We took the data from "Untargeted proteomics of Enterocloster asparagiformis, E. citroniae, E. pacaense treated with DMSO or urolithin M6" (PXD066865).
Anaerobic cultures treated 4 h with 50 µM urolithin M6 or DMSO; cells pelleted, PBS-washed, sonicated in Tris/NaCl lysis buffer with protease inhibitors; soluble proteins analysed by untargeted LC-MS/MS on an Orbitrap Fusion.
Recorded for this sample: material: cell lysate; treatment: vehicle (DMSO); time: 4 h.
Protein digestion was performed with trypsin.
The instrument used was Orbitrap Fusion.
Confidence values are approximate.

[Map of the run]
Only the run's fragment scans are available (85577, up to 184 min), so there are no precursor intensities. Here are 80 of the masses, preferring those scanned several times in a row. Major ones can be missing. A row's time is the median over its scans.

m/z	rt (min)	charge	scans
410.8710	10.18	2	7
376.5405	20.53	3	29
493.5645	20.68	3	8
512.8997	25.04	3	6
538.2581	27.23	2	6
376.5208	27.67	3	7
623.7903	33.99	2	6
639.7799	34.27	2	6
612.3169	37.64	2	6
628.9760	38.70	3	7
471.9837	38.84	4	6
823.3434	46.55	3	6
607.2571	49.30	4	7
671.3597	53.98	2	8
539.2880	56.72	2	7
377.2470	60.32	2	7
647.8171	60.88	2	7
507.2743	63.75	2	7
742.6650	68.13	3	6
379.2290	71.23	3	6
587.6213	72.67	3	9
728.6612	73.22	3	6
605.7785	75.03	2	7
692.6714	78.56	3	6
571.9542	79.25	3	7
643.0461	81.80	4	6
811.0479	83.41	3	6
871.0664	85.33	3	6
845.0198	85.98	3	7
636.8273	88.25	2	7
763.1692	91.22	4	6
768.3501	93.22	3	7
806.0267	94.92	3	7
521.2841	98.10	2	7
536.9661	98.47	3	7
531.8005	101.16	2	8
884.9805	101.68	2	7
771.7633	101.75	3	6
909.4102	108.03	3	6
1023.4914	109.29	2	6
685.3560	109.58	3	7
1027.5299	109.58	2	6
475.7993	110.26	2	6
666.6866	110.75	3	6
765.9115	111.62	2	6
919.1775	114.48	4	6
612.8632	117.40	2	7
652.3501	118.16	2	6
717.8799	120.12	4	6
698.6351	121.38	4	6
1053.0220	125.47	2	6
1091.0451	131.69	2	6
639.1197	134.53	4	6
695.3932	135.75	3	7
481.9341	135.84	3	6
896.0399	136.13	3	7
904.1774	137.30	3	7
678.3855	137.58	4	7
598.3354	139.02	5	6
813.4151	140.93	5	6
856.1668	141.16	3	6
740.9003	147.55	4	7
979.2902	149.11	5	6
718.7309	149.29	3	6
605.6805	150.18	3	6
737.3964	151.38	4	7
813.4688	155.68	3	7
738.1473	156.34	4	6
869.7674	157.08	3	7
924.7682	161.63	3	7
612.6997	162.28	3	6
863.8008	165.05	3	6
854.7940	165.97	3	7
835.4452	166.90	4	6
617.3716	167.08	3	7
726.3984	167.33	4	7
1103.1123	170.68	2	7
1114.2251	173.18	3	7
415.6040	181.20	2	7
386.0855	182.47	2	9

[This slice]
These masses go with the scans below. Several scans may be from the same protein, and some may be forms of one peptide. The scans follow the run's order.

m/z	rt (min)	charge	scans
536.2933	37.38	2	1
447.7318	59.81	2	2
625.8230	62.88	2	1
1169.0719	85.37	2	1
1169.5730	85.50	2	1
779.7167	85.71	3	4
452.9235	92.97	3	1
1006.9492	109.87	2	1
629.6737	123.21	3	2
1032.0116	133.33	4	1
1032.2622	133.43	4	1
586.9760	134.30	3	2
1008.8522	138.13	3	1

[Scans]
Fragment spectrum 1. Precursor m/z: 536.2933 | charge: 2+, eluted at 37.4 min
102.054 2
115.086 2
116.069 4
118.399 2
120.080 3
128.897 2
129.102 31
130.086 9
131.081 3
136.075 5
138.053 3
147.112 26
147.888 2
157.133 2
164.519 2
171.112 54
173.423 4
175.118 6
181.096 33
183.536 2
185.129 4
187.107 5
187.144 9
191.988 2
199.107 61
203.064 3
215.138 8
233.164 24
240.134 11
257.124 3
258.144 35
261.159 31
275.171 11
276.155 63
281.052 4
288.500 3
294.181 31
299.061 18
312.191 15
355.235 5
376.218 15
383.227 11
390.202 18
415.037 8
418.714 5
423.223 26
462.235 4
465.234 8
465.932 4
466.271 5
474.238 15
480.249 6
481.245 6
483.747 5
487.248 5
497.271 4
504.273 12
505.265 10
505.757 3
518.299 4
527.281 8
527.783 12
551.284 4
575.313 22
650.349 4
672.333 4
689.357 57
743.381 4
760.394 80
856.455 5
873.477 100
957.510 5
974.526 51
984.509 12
Assignment: PTLANAQTGAK (confidence 99%)
Identified fragments:
129.102: y1-18
130.086: y1-17
147.112: y1
157.133: int(LA-28)
171.112: a2
181.096: b2-18
185.129: int(LA)
187.144: int(TL-28)
199.107: b2
215.138: int(TL)
257.124: int(ANA)
258.144: y3-17
275.171: y3
294.181: b3-18
312.191: b3
355.235: a4
376.218: y4
383.227: b4
487.248: y5-17
497.271: b5
504.273: y5
527.281: prec-18^2
527.783: prec-17^2
551.284: b6-17
575.313: y6
672.333: y7-17
689.357: y7
760.394: y8
856.455: y9-17
873.477: y9
974.526: y10

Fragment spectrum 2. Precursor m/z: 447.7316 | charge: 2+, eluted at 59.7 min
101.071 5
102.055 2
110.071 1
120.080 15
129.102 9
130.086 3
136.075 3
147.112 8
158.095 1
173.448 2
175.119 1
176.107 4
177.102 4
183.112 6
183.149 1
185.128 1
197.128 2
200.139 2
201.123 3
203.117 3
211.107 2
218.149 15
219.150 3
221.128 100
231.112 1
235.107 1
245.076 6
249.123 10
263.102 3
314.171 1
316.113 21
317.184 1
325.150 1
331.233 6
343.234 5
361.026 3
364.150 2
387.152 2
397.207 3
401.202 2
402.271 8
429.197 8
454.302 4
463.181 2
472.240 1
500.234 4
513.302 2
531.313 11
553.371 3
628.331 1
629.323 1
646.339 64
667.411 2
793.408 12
Assignment: TFDEALAK (confidence 99%)
Identified fragments:
102.055: immonium E
120.080: immonium F
129.102: y1-18
130.086: y1-17
147.112: y1
185.128: int(AL)
200.139: y2-18
201.123: y2-17
218.149: y2
219.150: y2 isotope
221.128: a2
231.112: b2-18
235.107: int(FD-28)
245.076: int(DE)
249.123: b2
263.102: int(FD)
314.171: int(EAL)
316.113: int(DEA)
331.233: y3
364.150: b3
397.207: y7^2
402.271: y4
429.197: int(DEAL)
463.181: int(FDEA)
513.302: y5-18
531.313: y5
628.331: y6-18
646.339: y6
793.408: y7

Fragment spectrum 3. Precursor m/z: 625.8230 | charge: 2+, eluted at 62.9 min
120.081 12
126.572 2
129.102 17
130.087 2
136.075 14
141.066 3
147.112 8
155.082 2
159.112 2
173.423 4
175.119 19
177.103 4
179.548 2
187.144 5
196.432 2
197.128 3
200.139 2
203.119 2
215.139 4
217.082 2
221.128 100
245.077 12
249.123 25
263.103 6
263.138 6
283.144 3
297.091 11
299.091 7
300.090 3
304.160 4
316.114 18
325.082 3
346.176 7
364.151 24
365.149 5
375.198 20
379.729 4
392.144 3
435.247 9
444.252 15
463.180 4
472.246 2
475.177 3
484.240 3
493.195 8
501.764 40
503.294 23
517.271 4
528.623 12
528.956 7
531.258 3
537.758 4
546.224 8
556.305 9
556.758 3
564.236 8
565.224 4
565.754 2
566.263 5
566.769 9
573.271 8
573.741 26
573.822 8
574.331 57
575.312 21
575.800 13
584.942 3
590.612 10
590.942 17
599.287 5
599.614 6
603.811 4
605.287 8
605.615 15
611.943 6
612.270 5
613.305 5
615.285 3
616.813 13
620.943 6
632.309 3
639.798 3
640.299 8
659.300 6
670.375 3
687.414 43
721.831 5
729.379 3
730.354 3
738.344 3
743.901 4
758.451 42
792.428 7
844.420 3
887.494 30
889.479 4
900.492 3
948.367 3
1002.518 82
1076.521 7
Against scan 2, this peptide measures about 356.18 Da heavier. Shared peaks include scan 2's b2 and b3. Moved by the same mass: that scan's y1 to 503.294 (y4 here), y2 to 574.331 (y5 here), y3 to 687.414 (y6 here), y4 to 758.451 (y7 here), y5 to 887.494 (y8 here).
Assignment: TFDEALAKAER (confidence 99%)
Identified fragments:
120.081: immonium F
175.119: y1
200.139: int(AK)
217.082: int(DE-28)
221.128: a2
245.077: int(DE)
249.123: b2
263.103: int(FD)
304.160: y2
316.114: int(DEA)
364.151: b3
375.198: y3
379.729: y7^2
392.144: int(FDE)
435.247: y8-18^2
444.252: y8^2
463.180: int(FDEA)
475.177: b4-18
493.195: b4
501.764: y9^2
503.294: y4
546.224: b5-18
574.331: y5
616.813: prec-18^2
659.300: b6-18
687.414: y6
758.451: y7
887.494: y8
1002.518: y9
1076.521: b10

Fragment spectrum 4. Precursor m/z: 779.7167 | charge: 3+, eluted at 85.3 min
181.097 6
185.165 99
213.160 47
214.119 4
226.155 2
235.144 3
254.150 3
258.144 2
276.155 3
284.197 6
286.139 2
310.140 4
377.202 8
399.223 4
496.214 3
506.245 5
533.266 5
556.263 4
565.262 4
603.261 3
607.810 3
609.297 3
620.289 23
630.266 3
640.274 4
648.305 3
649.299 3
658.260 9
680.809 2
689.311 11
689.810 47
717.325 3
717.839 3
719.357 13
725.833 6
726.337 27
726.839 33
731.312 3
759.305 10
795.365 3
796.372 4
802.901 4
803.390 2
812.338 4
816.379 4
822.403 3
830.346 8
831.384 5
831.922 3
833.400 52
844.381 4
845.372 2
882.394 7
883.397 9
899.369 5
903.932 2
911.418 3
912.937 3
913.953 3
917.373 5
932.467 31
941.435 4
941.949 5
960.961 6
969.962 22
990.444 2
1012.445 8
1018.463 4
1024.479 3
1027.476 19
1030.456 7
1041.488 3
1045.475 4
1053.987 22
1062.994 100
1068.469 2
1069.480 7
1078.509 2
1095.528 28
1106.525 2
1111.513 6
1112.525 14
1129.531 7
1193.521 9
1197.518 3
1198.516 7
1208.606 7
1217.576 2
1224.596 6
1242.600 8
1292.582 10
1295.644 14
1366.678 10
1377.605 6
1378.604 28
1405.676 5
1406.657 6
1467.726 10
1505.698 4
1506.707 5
Assignment: LVADGGYGHTASLYVNVNETEK (confidence 99%)
Identified fragments:
185.165: a2
213.160: b2
214.119: int(VN)
258.144: y2-18
276.155: y2
284.197: b3
286.139: int(VAD)
377.202: y3
399.223: b4
506.245: y4
556.263: b12-18^2
565.262: b12^2
603.261: y5-17
620.289: y5
719.357: y6
802.901: y14^2
816.379: y7-17
822.403: y15-18^2
833.400: y7
903.932: y16-18^2
912.937: y16^2
932.467: y8
960.961: y18-18^2
969.962: y18^2
1018.463: y19-18^2
1024.479: b11-18
1027.476: y19^2
1053.987: y20-18^2
1062.994: y20^2
1078.509: y9-17
1095.528: y9
1111.513: b12-18
1112.525: y21^2
1129.531: b12
1208.606: y10
1224.596: b13-18
1242.600: b13
1295.644: y11
1366.678: y12
1405.676: b14
1467.726: y13

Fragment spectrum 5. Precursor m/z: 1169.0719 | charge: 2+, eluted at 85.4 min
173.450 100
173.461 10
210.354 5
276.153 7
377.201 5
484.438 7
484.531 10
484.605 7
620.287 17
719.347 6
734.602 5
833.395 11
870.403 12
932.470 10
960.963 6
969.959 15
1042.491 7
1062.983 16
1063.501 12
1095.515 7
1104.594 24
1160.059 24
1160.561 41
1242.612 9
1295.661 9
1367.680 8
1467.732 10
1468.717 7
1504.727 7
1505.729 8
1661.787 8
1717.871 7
Same neutral mass as scan 4, in a different charge state and at about the same time. The peaks in common include scan 4's y6, y7, y8, y9, y11, y13, y18^2 and y20^2.
Assignment: LVADGGYGHTASLYVNVNETEK (confidence 99%)
Identified fragments:
276.153: y2
377.201: y3
620.287: y5
719.347: y6
833.395: y7
870.403: b9
932.470: y8
960.963: y18-18^2
969.959: y18^2
1042.491: b11
1062.983: y20^2
1095.515: y9
1160.059: prec-18^2
1160.561: prec-17^2
1242.612: b13
1295.661: y11
1467.732: y13
1504.727: b15
1505.729: b15 isotope
1661.787: y15
1717.871: b17

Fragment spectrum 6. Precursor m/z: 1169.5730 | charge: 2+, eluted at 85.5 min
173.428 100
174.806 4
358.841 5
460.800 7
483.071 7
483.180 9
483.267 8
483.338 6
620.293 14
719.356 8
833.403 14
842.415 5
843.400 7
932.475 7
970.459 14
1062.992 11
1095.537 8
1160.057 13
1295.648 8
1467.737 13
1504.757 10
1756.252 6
Assignment: LVADGGYGHTASLYVNVNETEK isolated at M+1 (confidence 90%)
Identified fragments:
620.293: y5
719.356: y6
833.403: y7
932.475: y8
1062.992: y20^2
1095.537: y9
1160.057: prec-18^2
1295.648: y11
1467.737: y13
1504.757: b15

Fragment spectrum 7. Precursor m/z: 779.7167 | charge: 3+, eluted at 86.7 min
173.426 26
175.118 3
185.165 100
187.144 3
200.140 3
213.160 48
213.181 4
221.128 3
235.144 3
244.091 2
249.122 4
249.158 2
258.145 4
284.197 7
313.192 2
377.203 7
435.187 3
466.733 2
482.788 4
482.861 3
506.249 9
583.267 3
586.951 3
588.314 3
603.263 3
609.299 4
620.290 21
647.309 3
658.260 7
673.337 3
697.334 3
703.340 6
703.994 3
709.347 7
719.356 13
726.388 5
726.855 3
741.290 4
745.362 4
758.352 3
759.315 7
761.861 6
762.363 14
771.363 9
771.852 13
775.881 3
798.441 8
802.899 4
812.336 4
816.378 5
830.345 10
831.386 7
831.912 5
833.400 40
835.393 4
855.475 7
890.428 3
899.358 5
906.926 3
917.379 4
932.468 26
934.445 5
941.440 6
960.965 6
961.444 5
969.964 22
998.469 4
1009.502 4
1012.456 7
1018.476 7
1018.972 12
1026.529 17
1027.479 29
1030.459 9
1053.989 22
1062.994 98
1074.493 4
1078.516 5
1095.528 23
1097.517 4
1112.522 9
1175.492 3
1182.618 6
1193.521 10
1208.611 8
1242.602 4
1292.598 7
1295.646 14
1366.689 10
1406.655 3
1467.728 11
The same precursor as scan 4. Shared peaks include scan 4's y11, y12, y13, y14^2, y18^2, y19^2, y20^2 and y21^2.
Assignment: LVADGGYGHTASLYVNVNETEK (confidence 99%)
Identified fragments:
185.165: a2
213.160: b2
244.091: int(NE)
258.145: y2-18
284.197: b3
377.203: y3
466.733: y8^2
506.249: y4
603.263: y5-17
620.290: y5
703.340: b14^2
719.356: y6
802.899: y14^2
816.378: y7-17
833.400: y7
932.468: y8
941.440: y17^2
960.965: y18-18^2
961.444: y18-17^2
969.964: y18^2
1018.476: y19-18^2
1018.972: y19-17^2
1027.479: y19^2
1053.989: y20-18^2
1062.994: y20^2
1078.516: y9-17
1095.528: y9
1112.522: y21^2
1208.611: y10
1242.602: b13
1295.646: y11
1366.689: y12
1467.728: y13
Probably co-isolated: TFEGVGNGPIDAVQR [z=2] - y1 175.118, b2 249.122, b4 435.187, y7 798.441, y10 1026.529, y12 1182.618

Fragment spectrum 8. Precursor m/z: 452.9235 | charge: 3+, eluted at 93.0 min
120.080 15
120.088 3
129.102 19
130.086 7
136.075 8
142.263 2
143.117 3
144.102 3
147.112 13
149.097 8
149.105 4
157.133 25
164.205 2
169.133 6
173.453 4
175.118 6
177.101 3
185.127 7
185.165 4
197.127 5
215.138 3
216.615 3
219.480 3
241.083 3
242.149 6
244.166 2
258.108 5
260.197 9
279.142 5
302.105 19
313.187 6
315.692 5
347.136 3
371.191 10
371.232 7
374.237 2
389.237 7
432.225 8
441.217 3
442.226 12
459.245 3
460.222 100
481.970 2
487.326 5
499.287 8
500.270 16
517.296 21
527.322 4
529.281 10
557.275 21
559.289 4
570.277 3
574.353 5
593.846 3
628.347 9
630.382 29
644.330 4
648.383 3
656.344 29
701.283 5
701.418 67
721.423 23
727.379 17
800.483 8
Assignment: KGC[+58.0055]LPVALQELK (confidence 90%)
Identified fragments:
129.102: y1-18
130.086: y1-17
147.112: y1
169.133: int(PV-28)
197.127: int(PV)
242.149: int(LQ)
258.108: int(QE)
260.197: y2
279.142: b5^2
313.187: int(ALQ)
315.692: y5^2
347.136: b3
371.191: int(LQE)
371.232: y3-18
389.237: y3
432.225: a4
442.226: int(ALQE)
460.222: b4
499.287: y4-18
500.270: y4-17
517.296: y4
529.281: a5
557.275: b5
628.347: a6
630.382: y5
656.344: b6
701.418: y6
727.379: b7
800.483: y7
Probably co-isolated: AIFSIGAVK [z=2] - b2 185.127, y4 374.237, y5 487.326, y6 574.353, y7 721.423

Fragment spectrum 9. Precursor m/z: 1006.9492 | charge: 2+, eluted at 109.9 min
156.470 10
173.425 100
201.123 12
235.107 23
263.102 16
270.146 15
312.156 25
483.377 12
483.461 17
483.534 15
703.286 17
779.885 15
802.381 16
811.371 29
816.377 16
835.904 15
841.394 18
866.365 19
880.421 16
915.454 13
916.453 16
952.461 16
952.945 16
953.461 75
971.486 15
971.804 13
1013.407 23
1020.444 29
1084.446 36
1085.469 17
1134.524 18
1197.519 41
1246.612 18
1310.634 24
Assignment: DFEPDVILAM[Oxidation]GGGSAM[Oxidation]DAGK (confidence 90%)
Identified fragments:
235.107: a2
263.102: b2
312.156: int(PDV)
703.286: b6
802.381: y17-18^2
811.371: y17^2
816.377: b7
866.365: y10
1013.407: y11
1020.444: y12-64
1084.446: y12
1197.519: y13
1246.612: y14-64
1310.634: y14

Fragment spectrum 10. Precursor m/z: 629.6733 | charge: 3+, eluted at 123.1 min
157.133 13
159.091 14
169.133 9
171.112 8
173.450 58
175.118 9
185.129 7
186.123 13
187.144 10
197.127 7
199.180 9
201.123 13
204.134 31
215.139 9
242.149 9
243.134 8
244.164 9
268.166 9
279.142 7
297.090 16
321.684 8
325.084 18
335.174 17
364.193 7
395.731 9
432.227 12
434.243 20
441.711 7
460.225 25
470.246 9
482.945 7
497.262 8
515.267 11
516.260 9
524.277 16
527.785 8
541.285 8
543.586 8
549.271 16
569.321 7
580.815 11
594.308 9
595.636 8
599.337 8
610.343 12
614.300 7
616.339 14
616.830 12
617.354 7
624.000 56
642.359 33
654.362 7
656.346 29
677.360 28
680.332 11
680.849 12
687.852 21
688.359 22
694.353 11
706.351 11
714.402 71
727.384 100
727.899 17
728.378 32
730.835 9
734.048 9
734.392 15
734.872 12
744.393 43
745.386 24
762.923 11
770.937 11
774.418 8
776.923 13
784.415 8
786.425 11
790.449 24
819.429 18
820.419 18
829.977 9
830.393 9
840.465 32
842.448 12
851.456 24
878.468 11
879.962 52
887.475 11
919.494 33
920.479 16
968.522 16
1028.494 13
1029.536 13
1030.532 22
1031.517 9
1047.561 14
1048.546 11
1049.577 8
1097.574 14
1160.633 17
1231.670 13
Against scan 8, the neutral mass is about 530.25 Da heavier. The peaks in common include that scan's b4, b5^2, b6 and b7. Moved by the same mass: scan 8's y1 to 677.360 (y6 here), y2 to 790.449 (y7 here), y3 to 919.494 (y8 here), y4 to 1047.561 (y9 here), y5 to 1160.633 (y10 here).
Assignment: KGC[+58.0055]LPVALQELKDVMGK (confidence 90%)
Identified fragments:
157.133: int(AL-28)
169.133: int(PV-28)
171.112: int(VA)
185.129: int(AL)
186.123: b2
197.127: int(PV)
204.134: y2
215.139: int(EL-28)
242.149: int(LQ)
243.134: int(EL)
268.166: int(PVA)
279.142: b5^2
335.174: y3
364.193: b7^2
395.731: y7^2
432.227: a4
434.243: y4
460.225: b4
515.267: y9-18^2
524.277: y9^2
549.271: y5
580.815: y10^2
616.339: y11^2
624.000: prec-17^3
656.346: b6
677.360: y6
714.402: y13^2
727.384: b7
770.937: y14^2
776.923: b14^2
790.449: y7
840.465: b8
842.448: b15^2
851.456: y15^2
879.962: y16^2
919.494: y8
968.522: b9
1029.536: y9-18
1030.532: y9-17
1047.561: y9
1097.574: b10
1160.633: y10
1231.670: y11

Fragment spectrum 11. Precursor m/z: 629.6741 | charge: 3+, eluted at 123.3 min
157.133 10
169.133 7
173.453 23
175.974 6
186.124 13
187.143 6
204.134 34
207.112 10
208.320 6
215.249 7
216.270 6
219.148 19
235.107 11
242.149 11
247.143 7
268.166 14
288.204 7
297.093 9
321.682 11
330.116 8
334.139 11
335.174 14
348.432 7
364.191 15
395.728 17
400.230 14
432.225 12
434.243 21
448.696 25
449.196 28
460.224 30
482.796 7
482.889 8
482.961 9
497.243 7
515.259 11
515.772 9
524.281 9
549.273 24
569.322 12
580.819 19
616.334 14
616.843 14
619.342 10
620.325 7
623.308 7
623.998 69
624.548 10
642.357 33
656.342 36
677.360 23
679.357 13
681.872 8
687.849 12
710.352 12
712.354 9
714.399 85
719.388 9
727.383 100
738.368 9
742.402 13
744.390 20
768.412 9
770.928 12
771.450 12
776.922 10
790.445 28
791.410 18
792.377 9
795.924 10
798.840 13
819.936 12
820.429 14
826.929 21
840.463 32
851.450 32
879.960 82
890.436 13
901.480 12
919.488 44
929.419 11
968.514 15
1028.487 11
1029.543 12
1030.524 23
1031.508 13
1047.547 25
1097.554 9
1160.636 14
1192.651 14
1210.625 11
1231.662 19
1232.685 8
Same precursor as scan 10 and at about the same time. Recurring here: scan 10's y10, y10^2, y11, y11^2, y13^2, y14^2, y15^2 and y16^2.
Assignment: KGC[+58.0055]LPVALQELKDVMGK (confidence 90%)
Identified fragments:
186.124: b2
204.134: y2
242.149: int(LQ)
268.166: int(PVA)
330.116: b3-17
335.174: y3
364.191: b7^2
395.728: y7^2
432.225: a4
434.243: y4
460.224: b4
515.772: y9-17^2
524.281: y9^2
549.273: y5
580.819: y10^2
616.334: y11^2
623.998: prec-17^3
656.342: b6
677.360: y6
710.352: b7-17
714.399: y13^2
727.383: b7
768.412: b14-17^2
770.928: y14^2
776.922: b14^2
790.445: y7
840.463: b8
851.450: y15^2
879.960: y16^2
901.480: y8-18
919.488: y8
968.514: b9
1029.543: y9-18
1030.524: y9-17
1047.547: y9
1097.554: b10
1160.636: y10
1192.651: b11-18
1231.662: y11

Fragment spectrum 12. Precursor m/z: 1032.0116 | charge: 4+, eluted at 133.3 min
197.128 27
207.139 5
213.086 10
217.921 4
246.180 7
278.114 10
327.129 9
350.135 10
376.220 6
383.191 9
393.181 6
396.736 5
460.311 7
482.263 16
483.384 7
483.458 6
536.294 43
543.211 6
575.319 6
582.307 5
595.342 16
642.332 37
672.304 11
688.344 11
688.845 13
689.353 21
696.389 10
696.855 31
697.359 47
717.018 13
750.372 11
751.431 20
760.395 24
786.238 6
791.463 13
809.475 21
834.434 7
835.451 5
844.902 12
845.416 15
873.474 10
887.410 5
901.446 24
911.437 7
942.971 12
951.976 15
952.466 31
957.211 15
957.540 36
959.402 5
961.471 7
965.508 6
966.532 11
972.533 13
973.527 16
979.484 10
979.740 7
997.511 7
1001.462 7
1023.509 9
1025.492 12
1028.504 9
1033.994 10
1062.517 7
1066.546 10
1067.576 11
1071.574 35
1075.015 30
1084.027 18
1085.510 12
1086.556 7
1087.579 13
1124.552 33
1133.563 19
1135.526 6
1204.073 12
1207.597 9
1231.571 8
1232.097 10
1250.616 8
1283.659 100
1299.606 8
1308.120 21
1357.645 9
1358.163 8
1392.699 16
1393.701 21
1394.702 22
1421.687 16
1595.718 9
Relative to scan 1, the neutral mass is about 3053.45 Da heavier. Shared peaks include that scan's y4, y6, y7, y8 and y9.
Assignment: NGYTHVITDRLTEMGITYTVFSDVQPDPTLANAQTGAK (confidence 90%)
Identified fragments:
213.086: int(PD)
278.114: b5-18^2
350.135: int(FSD)
376.220: y4
536.294: y11^2
575.319: y6
642.332: y13^2
672.304: b6
689.353: y7
697.359: y14-18^2
760.395: y8
844.902: b15^2
873.474: y9
901.446: b16^2
942.971: b17-18^2
951.976: b17^2
1001.462: b9
1071.574: y11
1075.015: b19-18^2
1084.027: b19^2
1124.552: b20-18^2
1133.563: b20^2
1250.616: b22^2
1283.659: y13
1299.606: b23-17^2
1308.120: b23^2
1357.645: b24^2
1393.701: y14-18
1394.702: y14-17
1421.687: b25^2

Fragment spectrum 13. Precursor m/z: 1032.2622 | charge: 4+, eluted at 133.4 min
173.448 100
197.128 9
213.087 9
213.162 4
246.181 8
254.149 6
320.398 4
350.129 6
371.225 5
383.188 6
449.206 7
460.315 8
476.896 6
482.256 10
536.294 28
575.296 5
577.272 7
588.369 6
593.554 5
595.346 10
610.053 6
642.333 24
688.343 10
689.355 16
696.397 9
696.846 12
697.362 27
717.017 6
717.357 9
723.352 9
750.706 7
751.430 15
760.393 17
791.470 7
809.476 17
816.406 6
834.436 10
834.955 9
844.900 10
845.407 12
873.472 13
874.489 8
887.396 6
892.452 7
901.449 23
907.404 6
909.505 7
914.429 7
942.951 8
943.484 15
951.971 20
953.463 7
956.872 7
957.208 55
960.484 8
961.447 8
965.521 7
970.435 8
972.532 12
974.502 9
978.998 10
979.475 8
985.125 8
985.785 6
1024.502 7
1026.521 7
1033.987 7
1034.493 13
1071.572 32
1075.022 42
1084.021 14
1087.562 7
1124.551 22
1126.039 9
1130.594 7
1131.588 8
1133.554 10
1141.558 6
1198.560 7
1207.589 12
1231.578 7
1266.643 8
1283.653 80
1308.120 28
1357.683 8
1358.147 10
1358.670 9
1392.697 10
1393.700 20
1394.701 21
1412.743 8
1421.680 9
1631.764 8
Assignment: NGYTHVITDRLTEMGITYTVFSDVQPDPTLANAQTGAK isolated at M+1 (confidence 90%)
Identified fragments:
213.087: int(PD)
536.294: y11^2
642.333: y13^2
689.355: y7
697.362: y14-18^2
760.393: y8
816.406: b14^2
844.900: b15^2
845.407: b15^2 isotope
873.472: y9
892.452: b16-18^2
901.449: b16^2
942.951: b17-18^2
951.971: b17^2
1024.502: b18-18^2
1071.572: y11
1075.022: b19-18^2
1084.021: b19^2
1124.551: b20-18^2
1133.554: b20^2
1198.560: b21-17^2
1266.643: y13-17
1283.653: y13
1308.120: b23^2
1393.700: y14-18
1394.701: y14-17
1421.680: b25^2
1631.764: b14

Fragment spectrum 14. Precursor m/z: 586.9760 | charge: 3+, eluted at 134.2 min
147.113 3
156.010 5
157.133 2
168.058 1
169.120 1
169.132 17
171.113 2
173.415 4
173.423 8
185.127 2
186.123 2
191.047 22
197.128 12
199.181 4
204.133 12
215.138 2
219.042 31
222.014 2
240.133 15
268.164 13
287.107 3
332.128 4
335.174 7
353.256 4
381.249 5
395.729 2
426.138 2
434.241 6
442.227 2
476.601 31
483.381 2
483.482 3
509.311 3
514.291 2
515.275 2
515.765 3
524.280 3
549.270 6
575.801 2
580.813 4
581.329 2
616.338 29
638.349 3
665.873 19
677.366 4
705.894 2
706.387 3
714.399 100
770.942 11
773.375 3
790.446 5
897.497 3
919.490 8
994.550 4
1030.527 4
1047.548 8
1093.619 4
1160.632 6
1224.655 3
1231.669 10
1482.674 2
Relative to scan 10, this peptide measures about 128.09 Da lighter. Shared peaks include scan 10's y9, y9^2, y10, y10^2, y11, y11^2, y13^2 and y14^2. Shifted by that mass: that scan's b4 to 332.128 (b3 here).
Assignment: GC[+58.0055]LPVALQELKDVMGK (confidence 90%)
Identified fragments:
147.113: y1
157.133: int(AL-28)
169.132: int(PV-28)
171.113: int(VA)
185.127: int(AL)
186.123: y2-18
191.047: a2
197.128: int(PV)
204.133: y2
219.042: b2
268.164: int(PVA)
332.128: b3
335.174: y3
381.249: int(LPVA)
395.729: y7^2
434.241: y4
442.227: int(ALQE)
476.601: y13^3
509.311: int(PVALQ)
515.275: y9-18^2
515.765: y9-17^2
524.280: y9^2
549.270: y5
580.813: y10^2
616.338: y11^2
638.349: int(PVALQE)
665.873: y12^2
677.366: y6
714.399: y13^2
770.942: y14^2
790.446: y7
919.490: y8
1030.527: y9-17
1047.548: y9
1160.632: y10
1231.669: y11

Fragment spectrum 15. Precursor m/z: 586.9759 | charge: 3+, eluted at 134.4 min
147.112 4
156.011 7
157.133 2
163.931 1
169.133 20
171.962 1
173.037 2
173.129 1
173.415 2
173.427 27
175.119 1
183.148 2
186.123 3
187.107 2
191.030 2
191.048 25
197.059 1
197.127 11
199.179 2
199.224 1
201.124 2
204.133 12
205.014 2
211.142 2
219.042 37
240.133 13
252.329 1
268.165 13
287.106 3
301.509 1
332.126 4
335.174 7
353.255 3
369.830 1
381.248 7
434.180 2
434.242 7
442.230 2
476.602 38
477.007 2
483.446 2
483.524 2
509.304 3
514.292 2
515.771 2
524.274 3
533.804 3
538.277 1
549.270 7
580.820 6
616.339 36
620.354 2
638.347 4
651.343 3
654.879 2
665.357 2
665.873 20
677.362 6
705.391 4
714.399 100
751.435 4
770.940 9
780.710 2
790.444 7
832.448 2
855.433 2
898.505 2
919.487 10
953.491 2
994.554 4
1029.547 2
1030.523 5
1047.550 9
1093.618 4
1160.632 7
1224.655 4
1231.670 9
The same precursor as scan 14 and at about the same time. Shared peaks include scan 14's y10, y10^2, y11, y11^2, y12^2, y13^2, y13^3 and y14^2.
Assignment: GC[+58.0055]LPVALQELKDVMGK (confidence 90%)
Identified fragments:
147.112: y1
169.133: int(PV-28)
183.148: int(LP-28)
186.123: y2-18
187.107: y2-17
191.048: a2
197.127: int(PV)
204.133: y2
211.142: int(LP)
219.042: b2
268.165: int(PVA)
332.126: b3
335.174: y3
381.248: int(LPVA)
434.242: y4
442.230: int(ALQE)
476.602: y13^3
509.304: int(PVALQ)
514.292: y14^3
524.274: y9^2
549.270: y5
580.820: y10^2
616.339: y11^2
638.347: int(PVALQE)
665.873: y12^2
677.362: y6
705.391: y13-18^2
714.399: y13^2
770.940: y14^2
790.444: y7
919.487: y8
1029.547: y9-18
1030.523: y9-17
1047.550: y9
1160.632: y10
1231.670: y11

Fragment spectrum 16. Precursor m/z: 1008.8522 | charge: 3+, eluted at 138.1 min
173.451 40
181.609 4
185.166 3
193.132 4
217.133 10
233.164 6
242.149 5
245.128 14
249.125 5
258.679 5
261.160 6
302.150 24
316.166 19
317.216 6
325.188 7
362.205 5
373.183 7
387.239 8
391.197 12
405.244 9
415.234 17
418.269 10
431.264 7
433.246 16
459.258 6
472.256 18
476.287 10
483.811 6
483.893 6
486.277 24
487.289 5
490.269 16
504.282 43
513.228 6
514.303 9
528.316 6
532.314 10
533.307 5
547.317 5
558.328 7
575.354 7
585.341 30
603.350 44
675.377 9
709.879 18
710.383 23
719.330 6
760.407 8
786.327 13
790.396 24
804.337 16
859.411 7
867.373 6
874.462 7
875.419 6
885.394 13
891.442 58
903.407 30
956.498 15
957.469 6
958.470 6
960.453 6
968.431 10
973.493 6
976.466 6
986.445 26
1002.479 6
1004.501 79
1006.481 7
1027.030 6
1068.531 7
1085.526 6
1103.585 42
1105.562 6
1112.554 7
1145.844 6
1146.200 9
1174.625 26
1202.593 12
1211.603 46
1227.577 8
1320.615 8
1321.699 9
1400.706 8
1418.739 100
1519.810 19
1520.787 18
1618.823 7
Assignment: ATFIAVPTSSGTGSEVTPFAVITDQETGIK (confidence 99%)
Identified fragments:
217.133: int(PF-28)
233.164: int(FI-28)
245.128: int(PF)
249.125: int(TF)
261.160: int(FI)
302.150: b3-18
316.166: int(PFA)
317.216: y3
362.205: int(TFI)
415.234: b4-18
418.269: y4
431.264: int(FIAV)
433.246: b4
476.287: a5
486.277: b5-18
504.282: b5
528.316: int(PFAVI)
547.317: y5
575.354: a6
585.341: b6-18
603.350: b6
675.377: y6
709.879: y13^2
710.383: y13^2 isotope
760.407: y14^2
790.396: y7
874.462: y16^2
891.442: y8
1103.585: y10
1112.554: y22^2
1174.625: y11
1202.593: y24-18^2
1211.603: y24^2
1321.699: y12
1418.739: y13
1519.810: y14

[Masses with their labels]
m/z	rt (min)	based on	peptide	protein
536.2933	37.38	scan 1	PTLANAQTGAK	Aldehyde-alcohol dehydrogenase (C0CTK7)
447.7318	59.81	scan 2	TFDEALAK	Aldehyde-alcohol dehydrogenase (C0CTK7)
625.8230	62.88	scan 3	TFDEALAKAER	Aldehyde-alcohol dehydrogenase (C0CTK7)
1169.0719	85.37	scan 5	LVADGGYGHTASLYVNVNETEK	Aldehyde-alcohol dehydrogenase (C0CTK7)
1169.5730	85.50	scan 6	LVADGGYGHTASLYVNVNETEK isolated at M+1	Aldehyde-alcohol dehydrogenase (C0CTK7)
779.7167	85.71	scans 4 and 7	LVADGGYGHTASLYVNVNETEK	Aldehyde-alcohol dehydrogenase (C0CTK7)
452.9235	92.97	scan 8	KGC[+58.0055]LPVALQELK	Aldehyde-alcohol dehydrogenase (C0CTK7)
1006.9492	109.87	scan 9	DFEPDVILAM[Oxidation]GGGSAM[Oxidation]DAGK	Aldehyde-alcohol dehydrogenase (C0CTK7)
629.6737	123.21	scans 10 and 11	KGC[+58.0055]LPVALQELKDVMGK	Aldehyde-alcohol dehydrogenase (C0CTK7)
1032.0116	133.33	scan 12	NGYTHVITDRLTEMGITYTVFSDVQPDPTLANAQTGAK	Aldehyde-alcohol dehydrogenase (C0CTK7)
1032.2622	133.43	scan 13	NGYTHVITDRLTEMGITYTVFSDVQPDPTLANAQTGAK isolated at M+1	Aldehyde-alcohol dehydrogenase (C0CTK7)
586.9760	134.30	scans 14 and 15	GC[+58.0055]LPVALQELKDVMGK	Aldehyde-alcohol dehydrogenase (C0CTK7)
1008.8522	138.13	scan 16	ATFIAVPTSSGTGSEVTPFAVITDQETGIK	Aldehyde-alcohol dehydrogenase (C0CTK7)

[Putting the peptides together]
- Scans 1, 2, 3, 4, 5, 6, 7, 8, 9, 10, 11, 12, 13, 14, 15 and 16: 10 peptides of Aldehyde-alcohol dehydrogenase (CLOSTASPAR_00305, C0CTK7, [Clostridium] asparagiforme). These scans cover residues 361-393, 476-492, 506-543, 547-566 and 603-632 of its 875 residues.